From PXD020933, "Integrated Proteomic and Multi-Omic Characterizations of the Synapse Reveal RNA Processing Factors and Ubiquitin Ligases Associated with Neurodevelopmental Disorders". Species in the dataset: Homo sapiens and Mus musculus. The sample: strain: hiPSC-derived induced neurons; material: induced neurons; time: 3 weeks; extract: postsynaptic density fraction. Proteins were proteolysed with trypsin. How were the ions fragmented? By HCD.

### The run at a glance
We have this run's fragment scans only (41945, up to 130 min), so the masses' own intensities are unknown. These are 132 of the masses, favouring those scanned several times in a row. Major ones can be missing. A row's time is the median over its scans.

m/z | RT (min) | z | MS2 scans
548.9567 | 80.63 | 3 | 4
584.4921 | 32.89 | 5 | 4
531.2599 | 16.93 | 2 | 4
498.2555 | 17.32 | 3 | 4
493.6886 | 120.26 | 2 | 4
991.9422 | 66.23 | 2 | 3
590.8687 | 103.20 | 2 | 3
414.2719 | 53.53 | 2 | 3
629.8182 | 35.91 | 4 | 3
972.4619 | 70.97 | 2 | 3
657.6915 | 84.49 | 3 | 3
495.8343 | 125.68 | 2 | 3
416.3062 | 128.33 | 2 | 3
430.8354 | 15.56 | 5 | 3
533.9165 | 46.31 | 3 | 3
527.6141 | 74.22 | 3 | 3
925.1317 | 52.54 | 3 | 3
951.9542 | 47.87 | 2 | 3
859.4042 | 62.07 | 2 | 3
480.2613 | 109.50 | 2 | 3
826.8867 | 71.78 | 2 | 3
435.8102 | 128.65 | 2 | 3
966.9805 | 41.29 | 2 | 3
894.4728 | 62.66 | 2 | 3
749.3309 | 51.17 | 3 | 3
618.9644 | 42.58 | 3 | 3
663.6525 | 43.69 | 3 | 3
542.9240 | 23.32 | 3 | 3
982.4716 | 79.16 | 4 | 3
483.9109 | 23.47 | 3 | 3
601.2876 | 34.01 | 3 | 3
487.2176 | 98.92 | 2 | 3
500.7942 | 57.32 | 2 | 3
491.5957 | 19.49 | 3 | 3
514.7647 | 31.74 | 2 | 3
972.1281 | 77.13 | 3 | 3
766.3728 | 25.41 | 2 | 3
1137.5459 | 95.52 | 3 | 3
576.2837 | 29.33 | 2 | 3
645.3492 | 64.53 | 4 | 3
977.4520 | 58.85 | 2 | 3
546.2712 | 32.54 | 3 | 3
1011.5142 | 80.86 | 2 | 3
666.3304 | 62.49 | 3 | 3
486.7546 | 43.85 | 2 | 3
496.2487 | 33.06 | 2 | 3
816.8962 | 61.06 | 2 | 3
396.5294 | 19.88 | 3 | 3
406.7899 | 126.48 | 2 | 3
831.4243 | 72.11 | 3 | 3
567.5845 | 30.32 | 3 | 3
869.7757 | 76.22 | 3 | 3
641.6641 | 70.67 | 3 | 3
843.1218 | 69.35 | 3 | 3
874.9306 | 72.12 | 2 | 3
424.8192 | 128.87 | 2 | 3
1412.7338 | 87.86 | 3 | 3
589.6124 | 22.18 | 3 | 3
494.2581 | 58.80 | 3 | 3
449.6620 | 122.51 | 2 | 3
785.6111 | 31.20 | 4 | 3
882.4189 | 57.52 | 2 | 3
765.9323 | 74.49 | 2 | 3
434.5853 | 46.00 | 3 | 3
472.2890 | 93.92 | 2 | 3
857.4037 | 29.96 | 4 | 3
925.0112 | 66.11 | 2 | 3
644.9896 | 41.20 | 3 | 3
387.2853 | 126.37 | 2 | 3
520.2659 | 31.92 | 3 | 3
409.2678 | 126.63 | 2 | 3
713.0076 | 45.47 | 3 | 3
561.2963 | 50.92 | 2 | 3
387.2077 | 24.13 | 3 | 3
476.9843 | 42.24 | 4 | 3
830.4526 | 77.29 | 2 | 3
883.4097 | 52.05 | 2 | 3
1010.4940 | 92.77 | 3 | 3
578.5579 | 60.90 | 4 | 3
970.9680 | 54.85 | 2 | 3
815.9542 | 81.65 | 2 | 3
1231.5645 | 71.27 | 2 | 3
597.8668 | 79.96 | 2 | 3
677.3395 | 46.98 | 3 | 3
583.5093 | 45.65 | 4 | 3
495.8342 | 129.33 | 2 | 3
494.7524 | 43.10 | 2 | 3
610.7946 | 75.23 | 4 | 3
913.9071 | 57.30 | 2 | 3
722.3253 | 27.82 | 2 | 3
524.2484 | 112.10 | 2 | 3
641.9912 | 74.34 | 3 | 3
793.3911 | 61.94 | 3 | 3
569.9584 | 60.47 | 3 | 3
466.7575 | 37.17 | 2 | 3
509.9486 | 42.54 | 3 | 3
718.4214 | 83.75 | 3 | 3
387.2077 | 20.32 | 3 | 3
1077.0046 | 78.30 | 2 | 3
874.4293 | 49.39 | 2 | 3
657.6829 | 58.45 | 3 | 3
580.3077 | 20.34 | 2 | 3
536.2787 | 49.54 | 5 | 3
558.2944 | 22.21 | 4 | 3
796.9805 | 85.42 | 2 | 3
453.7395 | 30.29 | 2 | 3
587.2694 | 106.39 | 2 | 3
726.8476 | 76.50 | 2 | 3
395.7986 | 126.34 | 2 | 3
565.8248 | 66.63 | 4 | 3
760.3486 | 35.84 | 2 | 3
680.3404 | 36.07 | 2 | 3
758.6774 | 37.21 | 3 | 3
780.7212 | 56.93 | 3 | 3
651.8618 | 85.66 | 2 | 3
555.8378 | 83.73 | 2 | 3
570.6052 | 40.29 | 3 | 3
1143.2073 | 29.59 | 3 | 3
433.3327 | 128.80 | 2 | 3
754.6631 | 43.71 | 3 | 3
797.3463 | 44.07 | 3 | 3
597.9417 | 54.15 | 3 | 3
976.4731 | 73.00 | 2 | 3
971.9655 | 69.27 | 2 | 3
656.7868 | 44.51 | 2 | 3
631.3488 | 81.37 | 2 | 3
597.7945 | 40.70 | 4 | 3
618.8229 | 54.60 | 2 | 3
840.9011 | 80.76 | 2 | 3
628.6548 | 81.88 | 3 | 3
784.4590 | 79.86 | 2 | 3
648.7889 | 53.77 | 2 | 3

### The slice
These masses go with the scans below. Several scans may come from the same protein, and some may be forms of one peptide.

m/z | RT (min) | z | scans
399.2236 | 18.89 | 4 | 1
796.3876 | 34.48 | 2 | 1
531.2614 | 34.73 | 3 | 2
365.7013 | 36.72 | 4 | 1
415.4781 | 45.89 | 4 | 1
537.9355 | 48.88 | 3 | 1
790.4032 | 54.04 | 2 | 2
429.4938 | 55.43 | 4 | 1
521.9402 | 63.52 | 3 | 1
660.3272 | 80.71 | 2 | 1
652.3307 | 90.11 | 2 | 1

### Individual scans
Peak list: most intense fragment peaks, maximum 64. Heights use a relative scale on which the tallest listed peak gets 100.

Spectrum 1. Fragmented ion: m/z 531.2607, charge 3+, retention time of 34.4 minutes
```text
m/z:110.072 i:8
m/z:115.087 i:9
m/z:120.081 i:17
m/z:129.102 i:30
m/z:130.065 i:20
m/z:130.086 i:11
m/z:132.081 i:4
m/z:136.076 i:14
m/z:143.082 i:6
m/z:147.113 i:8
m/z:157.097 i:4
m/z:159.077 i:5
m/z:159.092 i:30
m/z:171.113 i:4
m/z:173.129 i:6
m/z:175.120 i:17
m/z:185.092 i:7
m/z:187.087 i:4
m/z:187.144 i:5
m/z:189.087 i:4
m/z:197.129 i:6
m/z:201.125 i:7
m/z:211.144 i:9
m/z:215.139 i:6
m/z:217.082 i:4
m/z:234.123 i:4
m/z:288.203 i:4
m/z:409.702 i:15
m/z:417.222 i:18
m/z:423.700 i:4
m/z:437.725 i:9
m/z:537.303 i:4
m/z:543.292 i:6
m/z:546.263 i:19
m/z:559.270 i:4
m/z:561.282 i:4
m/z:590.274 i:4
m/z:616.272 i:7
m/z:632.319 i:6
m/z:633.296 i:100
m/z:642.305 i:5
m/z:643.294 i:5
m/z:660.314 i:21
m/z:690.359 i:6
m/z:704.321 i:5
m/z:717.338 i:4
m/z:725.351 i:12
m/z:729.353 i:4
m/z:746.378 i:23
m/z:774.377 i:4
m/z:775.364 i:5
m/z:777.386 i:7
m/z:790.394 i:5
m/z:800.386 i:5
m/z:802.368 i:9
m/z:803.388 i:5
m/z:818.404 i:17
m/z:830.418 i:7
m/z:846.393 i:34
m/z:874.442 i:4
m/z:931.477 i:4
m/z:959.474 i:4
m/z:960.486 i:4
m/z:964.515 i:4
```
Call: AAMRETWLSENQR
Estimated probability: 0.99
Fragment annotation:
115.087  a2
143.082  b2
159.092  W immonium
173.129  LS-CO internal
175.120  y1
189.087  SE-CO internal
201.125  LS internal
217.082  SE internal
417.222  y3
423.700  b7²⁺
546.263  y4
559.270  b5
616.272  y5-NH3
632.319  a6
633.296  y5
642.305  b6-H2O
660.314  b6
725.351  y11²⁺
729.353  y6-NH3
746.378  y6
846.393  b7
931.477  a8
959.474  b8
960.486  b8 M+1

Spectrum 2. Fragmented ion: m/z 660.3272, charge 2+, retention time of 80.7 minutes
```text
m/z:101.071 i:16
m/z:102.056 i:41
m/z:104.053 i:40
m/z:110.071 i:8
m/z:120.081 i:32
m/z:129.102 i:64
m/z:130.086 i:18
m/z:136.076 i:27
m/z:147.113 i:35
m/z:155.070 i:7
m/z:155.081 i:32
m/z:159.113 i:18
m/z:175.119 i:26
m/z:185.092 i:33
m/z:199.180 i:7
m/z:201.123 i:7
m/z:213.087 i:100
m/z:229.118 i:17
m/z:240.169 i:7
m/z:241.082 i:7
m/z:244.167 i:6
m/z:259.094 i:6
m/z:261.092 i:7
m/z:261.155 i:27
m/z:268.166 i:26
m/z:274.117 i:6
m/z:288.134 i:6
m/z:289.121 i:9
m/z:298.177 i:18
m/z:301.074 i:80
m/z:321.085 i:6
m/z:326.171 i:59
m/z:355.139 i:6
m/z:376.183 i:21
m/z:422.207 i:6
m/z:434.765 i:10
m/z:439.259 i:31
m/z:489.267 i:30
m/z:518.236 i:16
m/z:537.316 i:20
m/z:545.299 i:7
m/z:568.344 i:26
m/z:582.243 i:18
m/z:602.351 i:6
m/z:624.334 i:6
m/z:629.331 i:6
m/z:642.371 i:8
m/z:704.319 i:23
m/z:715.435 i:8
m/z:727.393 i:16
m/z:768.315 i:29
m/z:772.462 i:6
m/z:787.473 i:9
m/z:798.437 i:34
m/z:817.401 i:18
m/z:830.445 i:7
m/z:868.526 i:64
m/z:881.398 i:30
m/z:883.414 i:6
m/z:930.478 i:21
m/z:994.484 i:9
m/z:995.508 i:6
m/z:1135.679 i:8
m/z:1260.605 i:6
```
Call: (+26.02)-DALLLWC(+57.02)QM(+15.99)K
Estimated probability: 0.85
Other contenders: something else (0.15)
Fragment annotation:
101.071  Q immonium
104.053  M immonium
129.102  y1-H2O
130.086  y1-NH3
147.113  y1
185.092  a2
213.087  b2
298.177  a3
326.171  b3
422.207  y3
439.259  b4
518.236  y4-CH4SO
582.243  y4
704.319  y5-CH4SO
768.315  y5
817.401  y6-CH4SO
881.398  y6
994.484  y7

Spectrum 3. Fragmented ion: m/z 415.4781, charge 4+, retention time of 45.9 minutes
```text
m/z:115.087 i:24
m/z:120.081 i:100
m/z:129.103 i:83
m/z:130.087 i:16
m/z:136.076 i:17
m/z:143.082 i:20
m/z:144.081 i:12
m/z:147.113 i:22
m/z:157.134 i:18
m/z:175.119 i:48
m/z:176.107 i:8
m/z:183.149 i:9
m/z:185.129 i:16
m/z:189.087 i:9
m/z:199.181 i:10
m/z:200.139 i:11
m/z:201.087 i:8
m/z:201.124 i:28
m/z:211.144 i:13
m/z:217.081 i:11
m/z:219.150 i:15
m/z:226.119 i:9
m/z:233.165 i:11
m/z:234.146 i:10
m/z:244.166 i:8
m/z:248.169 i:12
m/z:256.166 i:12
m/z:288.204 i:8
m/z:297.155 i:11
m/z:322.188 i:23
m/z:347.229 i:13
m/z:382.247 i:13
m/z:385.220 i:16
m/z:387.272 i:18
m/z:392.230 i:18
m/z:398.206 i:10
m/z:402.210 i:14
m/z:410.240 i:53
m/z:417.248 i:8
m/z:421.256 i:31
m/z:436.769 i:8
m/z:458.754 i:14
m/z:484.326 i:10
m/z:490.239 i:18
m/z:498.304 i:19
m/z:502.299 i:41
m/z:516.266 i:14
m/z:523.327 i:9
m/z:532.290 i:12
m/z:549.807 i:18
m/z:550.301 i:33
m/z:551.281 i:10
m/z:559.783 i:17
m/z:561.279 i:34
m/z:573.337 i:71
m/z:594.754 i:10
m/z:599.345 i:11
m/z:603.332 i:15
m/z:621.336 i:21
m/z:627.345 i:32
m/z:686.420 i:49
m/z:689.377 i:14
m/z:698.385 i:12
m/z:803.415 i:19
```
Call: EGKLISDINKAWER
Estimated probability: 0.99
Fragment annotation:
175.119  y1
297.155  b3-H2O
402.210  y6²⁺
410.240  b4-H2O
458.754  y7²⁺
490.239  y3
516.266  y8²⁺
523.327  b5-H2O
549.807  b10²⁺
559.783  y9²⁺
561.279  y4
689.377  y5
803.415  y6

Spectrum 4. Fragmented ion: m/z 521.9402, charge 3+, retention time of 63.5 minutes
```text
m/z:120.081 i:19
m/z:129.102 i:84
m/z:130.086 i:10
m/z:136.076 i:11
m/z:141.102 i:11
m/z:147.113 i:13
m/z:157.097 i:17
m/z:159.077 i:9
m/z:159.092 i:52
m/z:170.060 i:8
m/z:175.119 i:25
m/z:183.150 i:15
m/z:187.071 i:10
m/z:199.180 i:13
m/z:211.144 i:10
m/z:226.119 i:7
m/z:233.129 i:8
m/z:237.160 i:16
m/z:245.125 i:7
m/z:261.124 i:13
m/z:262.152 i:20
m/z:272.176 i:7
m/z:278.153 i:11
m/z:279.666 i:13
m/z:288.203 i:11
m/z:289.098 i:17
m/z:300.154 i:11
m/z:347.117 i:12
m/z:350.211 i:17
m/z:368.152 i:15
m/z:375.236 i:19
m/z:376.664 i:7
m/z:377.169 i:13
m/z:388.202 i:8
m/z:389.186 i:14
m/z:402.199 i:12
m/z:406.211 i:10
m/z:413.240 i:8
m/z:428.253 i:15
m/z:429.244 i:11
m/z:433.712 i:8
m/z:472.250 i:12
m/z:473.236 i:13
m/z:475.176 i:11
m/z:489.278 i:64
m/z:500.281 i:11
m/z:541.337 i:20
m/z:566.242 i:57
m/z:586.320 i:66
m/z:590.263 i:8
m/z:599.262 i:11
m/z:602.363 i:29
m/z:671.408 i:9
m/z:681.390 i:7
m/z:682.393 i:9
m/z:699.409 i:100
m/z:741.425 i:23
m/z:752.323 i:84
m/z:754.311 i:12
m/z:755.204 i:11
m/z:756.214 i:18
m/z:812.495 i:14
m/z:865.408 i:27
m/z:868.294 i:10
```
Call: SAKDALLLWC(+57.02)QMK
Estimated probability: 0.99
Fragment annotation:
129.102  y1-H2O
130.086  y1-NH3
147.113  y1
159.077  b2
159.092  W immonium
187.071  DA internal
261.124  y2-NH3
278.153  y2
289.098  C(+57.02)Q internal
300.154  DAL internal
347.117  WC(+57.02) internal
368.152  y5-NH3²⁺
376.664  y5²⁺
388.202  y3-H2O
389.186  y3-NH3
402.199  b4
406.211  y3
413.240  DALL internal
428.253  KDAL internal
473.236  b5
475.176  WC(+57.02)Q internal
566.242  y4
586.320  b6
671.408  a7
681.390  b7-H2O
699.409  b7
752.323  y5
812.495  b8
865.408  y6

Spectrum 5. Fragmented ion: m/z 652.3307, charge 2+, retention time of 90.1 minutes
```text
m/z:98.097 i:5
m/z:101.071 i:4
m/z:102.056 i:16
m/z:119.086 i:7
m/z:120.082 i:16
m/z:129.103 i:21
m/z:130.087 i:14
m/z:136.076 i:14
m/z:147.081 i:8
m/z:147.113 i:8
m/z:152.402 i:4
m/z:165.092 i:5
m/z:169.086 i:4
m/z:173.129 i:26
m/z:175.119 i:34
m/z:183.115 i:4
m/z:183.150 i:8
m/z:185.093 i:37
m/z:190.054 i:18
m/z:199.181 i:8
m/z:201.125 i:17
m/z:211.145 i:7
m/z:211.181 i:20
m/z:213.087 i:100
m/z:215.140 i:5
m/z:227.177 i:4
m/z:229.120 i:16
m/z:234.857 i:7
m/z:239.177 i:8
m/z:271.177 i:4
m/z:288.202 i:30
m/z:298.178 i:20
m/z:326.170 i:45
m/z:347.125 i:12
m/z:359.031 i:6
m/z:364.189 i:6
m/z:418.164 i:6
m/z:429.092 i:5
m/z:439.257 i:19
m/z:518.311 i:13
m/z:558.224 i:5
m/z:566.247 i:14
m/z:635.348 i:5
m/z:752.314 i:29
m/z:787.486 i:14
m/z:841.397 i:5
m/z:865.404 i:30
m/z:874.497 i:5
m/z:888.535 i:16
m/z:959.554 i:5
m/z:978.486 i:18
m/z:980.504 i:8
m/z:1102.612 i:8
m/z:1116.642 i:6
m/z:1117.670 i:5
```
Relative to scan 2, the neutral mass is about 15.99 Da lighter. Recurring here: scan 2's b2, b3, b4 and y1. Shifted by that mass: scan 2's y4 to 566.247, y5 to 752.314, y6 to 865.404, y7 to 978.486.
Call: (+26.02)-DALLLWC(+57.02)QMK
Estimated probability: 0.85
Other contenders: something else (0.15)
Fragment annotation:
101.071  Q immonium
129.103  y1-H2O
130.087  y1-NH3
147.113  y1
185.093  a2
199.181  LL-CO internal
213.087  b2
227.177  LL internal
298.178  a3
326.170  b3
439.257  b4
566.247  y4
752.314  y5
865.404  y6
978.486  y7

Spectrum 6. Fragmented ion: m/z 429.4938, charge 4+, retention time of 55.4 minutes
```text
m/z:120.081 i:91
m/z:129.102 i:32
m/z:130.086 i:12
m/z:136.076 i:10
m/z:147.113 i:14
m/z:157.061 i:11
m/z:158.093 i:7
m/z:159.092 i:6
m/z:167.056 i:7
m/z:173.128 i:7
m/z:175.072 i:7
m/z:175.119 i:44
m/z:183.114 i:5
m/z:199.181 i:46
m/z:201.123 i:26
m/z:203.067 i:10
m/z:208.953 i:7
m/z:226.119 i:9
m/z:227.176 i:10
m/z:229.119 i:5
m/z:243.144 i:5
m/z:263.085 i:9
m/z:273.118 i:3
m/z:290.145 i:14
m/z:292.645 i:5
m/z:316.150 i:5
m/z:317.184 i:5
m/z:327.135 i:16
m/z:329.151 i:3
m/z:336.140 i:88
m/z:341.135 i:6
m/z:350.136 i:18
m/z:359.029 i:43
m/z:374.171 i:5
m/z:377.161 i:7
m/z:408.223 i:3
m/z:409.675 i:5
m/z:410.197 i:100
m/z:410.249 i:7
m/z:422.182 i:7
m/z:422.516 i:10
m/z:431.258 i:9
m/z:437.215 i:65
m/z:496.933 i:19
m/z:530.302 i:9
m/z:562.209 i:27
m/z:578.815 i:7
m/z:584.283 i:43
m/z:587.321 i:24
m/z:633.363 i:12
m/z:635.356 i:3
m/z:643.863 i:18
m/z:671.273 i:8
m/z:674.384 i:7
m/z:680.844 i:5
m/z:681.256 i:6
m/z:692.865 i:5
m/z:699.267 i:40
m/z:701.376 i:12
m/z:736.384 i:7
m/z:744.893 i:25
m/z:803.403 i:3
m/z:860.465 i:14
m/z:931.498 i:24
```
Call: LISDINKAWERLEK
Estimated probability: 0.99
Fragment annotation:
129.102  y1-H2O
130.086  y1-NH3
147.113  y1
159.092  W immonium
199.181  a2
227.176  b2
316.150  ISD internal
496.933  y12³⁺
530.302  y8²⁺
578.815  y9-NH3²⁺
587.321  y9²⁺
635.356  y10-NH3²⁺
643.863  y10²⁺
674.384  y5
692.865  y11-NH3²⁺
701.376  y11²⁺
736.384  y12-NH3²⁺
744.893  y12²⁺
860.465  y6
931.498  y7

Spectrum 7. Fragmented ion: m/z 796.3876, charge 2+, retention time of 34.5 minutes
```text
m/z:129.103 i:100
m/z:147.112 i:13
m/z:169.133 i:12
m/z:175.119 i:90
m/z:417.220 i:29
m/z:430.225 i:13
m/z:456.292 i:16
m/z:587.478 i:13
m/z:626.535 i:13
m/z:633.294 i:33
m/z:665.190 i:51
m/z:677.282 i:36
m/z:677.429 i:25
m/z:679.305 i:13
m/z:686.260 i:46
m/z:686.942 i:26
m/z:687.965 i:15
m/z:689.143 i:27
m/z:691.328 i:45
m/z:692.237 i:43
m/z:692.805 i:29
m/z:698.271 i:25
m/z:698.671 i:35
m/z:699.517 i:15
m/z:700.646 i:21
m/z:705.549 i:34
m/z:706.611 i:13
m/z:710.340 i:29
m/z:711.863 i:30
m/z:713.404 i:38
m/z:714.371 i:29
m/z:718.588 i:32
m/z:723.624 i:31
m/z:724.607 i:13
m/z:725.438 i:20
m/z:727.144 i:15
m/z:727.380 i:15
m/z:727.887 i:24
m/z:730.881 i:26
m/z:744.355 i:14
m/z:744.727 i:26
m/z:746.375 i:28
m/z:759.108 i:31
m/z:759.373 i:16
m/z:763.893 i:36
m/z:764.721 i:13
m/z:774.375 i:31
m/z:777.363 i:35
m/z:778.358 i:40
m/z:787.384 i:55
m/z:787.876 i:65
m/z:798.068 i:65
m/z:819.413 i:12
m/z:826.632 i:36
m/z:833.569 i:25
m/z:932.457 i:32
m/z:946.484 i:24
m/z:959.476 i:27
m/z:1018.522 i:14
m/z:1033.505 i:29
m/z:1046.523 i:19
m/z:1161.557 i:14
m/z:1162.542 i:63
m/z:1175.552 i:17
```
The same neutral mass as scan 1, in a different charge state and at about the same time. Recurring here: scan 1's b8, y1, y3, y5 and y6.
Call: AAMRETWLSENQR
Estimated probability: 0.99
Fragment annotation:
175.119  y1
417.220  y3
430.225  b4
633.294  y5
746.375  y6
787.384  prec-H2O²⁺
787.876  prec-NH3²⁺
932.457  y7
959.476  b8
1033.505  y8
1162.542  y9
1175.552  b10

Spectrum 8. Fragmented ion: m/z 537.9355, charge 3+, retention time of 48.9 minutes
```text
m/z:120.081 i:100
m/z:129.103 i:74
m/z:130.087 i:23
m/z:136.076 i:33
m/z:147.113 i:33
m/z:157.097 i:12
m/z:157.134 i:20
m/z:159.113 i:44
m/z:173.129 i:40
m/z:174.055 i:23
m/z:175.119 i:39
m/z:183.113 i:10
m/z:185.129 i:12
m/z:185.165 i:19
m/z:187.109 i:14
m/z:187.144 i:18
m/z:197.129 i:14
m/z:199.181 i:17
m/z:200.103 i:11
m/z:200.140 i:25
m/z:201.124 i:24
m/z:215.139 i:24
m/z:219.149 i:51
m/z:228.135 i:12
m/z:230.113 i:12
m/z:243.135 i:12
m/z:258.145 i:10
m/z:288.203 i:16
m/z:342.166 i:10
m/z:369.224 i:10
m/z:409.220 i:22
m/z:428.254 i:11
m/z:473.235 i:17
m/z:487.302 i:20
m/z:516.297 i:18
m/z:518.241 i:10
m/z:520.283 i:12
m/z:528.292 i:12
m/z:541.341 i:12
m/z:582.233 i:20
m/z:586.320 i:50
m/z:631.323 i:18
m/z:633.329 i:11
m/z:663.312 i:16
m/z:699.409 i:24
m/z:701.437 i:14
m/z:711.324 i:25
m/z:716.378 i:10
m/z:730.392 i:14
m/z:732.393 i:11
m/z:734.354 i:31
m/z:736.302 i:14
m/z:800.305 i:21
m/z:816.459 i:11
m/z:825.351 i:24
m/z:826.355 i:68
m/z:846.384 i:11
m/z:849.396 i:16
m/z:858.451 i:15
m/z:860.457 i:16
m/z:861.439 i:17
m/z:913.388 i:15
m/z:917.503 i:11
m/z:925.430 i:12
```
Compared with scan 4, this peptide measures about 47.99 Da heavier. Recurring here: scan 4's b5, b6, b7 and y1. Shifted by that mass: that scan's y5 to 800.305, y6 to 913.388.
Call: SAKDALLLW(+31.99)C(+57.02)QM(+15.99)K
Estimated probability: 0.90
Fragment annotation:
129.103  y1-H2O
130.087  y1-NH3
147.113  y1
473.235  b5
518.241  y4-CH4SO
582.233  y4
586.320  b6
663.312  y10²⁺
699.409  b7
736.302  y5-CH4SO
800.305  y5
849.396  y6-CH4SO
913.388  y6

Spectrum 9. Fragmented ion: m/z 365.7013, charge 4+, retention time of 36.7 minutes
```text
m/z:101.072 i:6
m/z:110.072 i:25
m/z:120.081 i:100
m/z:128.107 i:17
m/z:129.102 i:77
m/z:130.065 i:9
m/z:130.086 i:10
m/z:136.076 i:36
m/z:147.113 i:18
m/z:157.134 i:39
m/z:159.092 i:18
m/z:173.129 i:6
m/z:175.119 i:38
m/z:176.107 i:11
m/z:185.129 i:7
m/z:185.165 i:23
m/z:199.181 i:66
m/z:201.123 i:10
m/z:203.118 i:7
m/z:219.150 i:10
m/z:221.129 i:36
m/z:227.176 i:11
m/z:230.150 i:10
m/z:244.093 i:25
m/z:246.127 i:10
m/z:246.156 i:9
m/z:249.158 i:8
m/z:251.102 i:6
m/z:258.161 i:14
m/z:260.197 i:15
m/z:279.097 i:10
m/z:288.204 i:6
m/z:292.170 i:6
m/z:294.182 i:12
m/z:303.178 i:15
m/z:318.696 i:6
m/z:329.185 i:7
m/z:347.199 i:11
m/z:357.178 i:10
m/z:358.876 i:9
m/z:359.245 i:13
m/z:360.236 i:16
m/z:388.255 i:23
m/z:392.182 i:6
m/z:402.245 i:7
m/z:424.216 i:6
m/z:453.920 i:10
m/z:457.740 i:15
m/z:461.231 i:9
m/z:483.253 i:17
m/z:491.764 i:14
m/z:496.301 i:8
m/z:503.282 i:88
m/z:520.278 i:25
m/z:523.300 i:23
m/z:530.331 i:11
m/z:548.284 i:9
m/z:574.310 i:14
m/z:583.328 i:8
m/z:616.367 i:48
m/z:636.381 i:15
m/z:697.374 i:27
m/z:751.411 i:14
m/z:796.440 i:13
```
Call: TFTKWVNSHLAR
Estimated probability: 0.99
Fragment annotation:
110.072  H immonium
120.081  F immonium
159.092  W immonium
175.119  y1
221.129  a2
246.156  y2
292.170  y5²⁺
359.245  y3
483.253  y8-NH3²⁺
491.764  y8²⁺
496.301  y4
583.328  y5
697.374  y6
796.440  y7

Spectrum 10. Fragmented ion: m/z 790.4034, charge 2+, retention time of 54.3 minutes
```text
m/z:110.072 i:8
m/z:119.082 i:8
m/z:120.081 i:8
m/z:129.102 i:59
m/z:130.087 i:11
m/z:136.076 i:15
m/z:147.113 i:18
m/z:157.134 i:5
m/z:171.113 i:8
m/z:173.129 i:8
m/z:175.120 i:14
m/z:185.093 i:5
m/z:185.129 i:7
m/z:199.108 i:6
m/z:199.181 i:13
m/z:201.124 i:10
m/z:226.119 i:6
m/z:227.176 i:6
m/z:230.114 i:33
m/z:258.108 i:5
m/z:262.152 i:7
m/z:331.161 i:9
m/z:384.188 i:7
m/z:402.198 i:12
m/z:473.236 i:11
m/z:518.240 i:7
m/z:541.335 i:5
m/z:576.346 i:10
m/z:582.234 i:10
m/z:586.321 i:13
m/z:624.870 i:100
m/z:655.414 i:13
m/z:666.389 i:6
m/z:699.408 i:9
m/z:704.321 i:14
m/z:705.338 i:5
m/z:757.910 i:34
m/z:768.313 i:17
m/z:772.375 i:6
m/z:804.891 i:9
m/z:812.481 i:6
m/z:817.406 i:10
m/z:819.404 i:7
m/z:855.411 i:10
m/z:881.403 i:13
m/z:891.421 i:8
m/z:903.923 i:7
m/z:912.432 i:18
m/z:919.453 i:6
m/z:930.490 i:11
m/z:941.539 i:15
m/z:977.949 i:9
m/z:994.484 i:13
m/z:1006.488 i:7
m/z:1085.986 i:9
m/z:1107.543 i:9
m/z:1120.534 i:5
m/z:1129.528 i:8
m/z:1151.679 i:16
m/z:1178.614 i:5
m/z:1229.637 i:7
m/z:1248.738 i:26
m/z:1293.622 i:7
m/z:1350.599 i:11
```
Against scan 4, this peptide measures about 15.99 Da heavier. Recurring here: that scan's b4, b5, b6, b7, b8 and y1. Shifted by that mass: that scan's y4 to 582.234, y5 to 768.313, y6 to 881.403.
Call: SAKDALLLWC(+57.02)QM(+15.99)K
Estimated probability: 0.99
Fragment annotation:
129.102  y1-H2O
130.087  y1-NH3
147.113  y1
384.188  b4-H2O
402.198  b4
473.236  b5
518.240  y4-CH4SO
582.234  y4
586.321  b6
699.408  b7
704.321  y5-CH4SO
768.313  y5
812.481  b8
817.406  y6-CH4SO
881.403  y6
930.490  y7-CH4SO
994.484  y7
1178.614  y9
1229.637  y10-CH4SO
1293.622  y10
Further peaks fit a co-eluting peptide: TQTPPLGQTPQLGLK, charge 2, m/z 789.95; its peaks: b2 230.114, b3 331.161, y6 655.414, y9 941.539, y11 1151.679, y12 1248.738

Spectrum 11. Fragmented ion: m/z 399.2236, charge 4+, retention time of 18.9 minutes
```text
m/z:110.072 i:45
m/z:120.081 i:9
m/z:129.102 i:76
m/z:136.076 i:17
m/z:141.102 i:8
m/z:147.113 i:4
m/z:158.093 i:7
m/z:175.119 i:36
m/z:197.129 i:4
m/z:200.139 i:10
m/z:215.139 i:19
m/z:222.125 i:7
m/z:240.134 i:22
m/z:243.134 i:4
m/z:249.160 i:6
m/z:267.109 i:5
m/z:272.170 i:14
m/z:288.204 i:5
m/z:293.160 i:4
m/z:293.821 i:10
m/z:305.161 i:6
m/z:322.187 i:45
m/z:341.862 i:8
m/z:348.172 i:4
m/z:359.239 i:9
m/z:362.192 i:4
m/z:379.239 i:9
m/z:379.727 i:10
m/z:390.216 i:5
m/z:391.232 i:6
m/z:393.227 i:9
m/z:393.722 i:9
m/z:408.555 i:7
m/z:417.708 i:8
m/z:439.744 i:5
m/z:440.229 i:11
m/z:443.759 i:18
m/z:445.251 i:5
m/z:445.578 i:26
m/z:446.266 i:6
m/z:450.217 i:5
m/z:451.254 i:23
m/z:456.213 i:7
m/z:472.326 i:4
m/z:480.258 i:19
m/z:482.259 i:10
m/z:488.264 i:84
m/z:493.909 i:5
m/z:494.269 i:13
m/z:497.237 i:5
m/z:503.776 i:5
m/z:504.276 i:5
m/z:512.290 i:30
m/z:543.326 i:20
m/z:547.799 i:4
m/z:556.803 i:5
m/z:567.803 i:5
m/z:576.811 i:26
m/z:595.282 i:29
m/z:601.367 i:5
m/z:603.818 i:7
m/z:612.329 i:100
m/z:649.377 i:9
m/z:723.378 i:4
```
Call: LEKAEHERELALR
Estimated probability: 0.99
Fragment annotation:
110.072  H immonium
158.093  y1-NH3
175.119  y1
200.139  KA internal
215.139  a2
243.134  b2
267.109  EH internal
288.204  y2
341.862  y8³⁺
359.239  y3
379.239  y6²⁺
408.555  y10³⁺
443.759  y7²⁺
451.254  y11³⁺
472.326  y4
494.269  y12³⁺
503.776  y8-NH3²⁺
504.276  y8-NH3²⁺ M+1
512.290  y8²⁺
567.803  y9-H2O²⁺
576.811  y9²⁺
601.367  y5
603.818  y10-NH3²⁺
612.329  y10²⁺

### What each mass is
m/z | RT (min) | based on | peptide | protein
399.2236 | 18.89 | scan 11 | LEKAEHERELALR | SPTBN1 (or a close relative)
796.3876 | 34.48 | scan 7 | AAMRETWLSENQR | SPTBN1 (or a close relative)
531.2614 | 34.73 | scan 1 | AAMRETWLSENQR | SPTBN1 (or a close relative)
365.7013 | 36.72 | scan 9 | TFTKWVNSHLAR | SPTBN1 (or a close relative)
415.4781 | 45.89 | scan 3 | EGKLISDINKAWER | SPTBN1
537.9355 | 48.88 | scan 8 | SAKDALLLW(+31.99)C(+57.02)QM(+15.99)K | SPTBN1 (or a close relative)
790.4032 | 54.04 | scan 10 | SAKDALLLWC(+57.02)QM(+15.99)K | SPTBN1 (or a close relative)
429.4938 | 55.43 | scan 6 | LISDINKAWERLEK | SPTBN1 (or a close relative)
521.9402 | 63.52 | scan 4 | SAKDALLLWC(+57.02)QMK | SPTBN1 (or a close relative)
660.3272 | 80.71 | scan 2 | (+26.02)-DALLLWC(+57.02)QM(+15.99)K | SPTBN1 (or a close relative)
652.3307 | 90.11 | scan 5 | (+26.02)-DALLLWC(+57.02)QMK | SPTBN1 (or a close relative)

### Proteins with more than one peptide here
- Scans 1, 2, 3, 4, 5, 6, 7, 8, 9, 10 and 11: 7 peptides of Spectrin beta chain, non-erythrocytic 1 (SPTBN1, Q01082). These scans cover residues 59-70, 174-186, 385-411 and 431-443 of its 2364 residues. 6 of the peptides could also come from a close relative.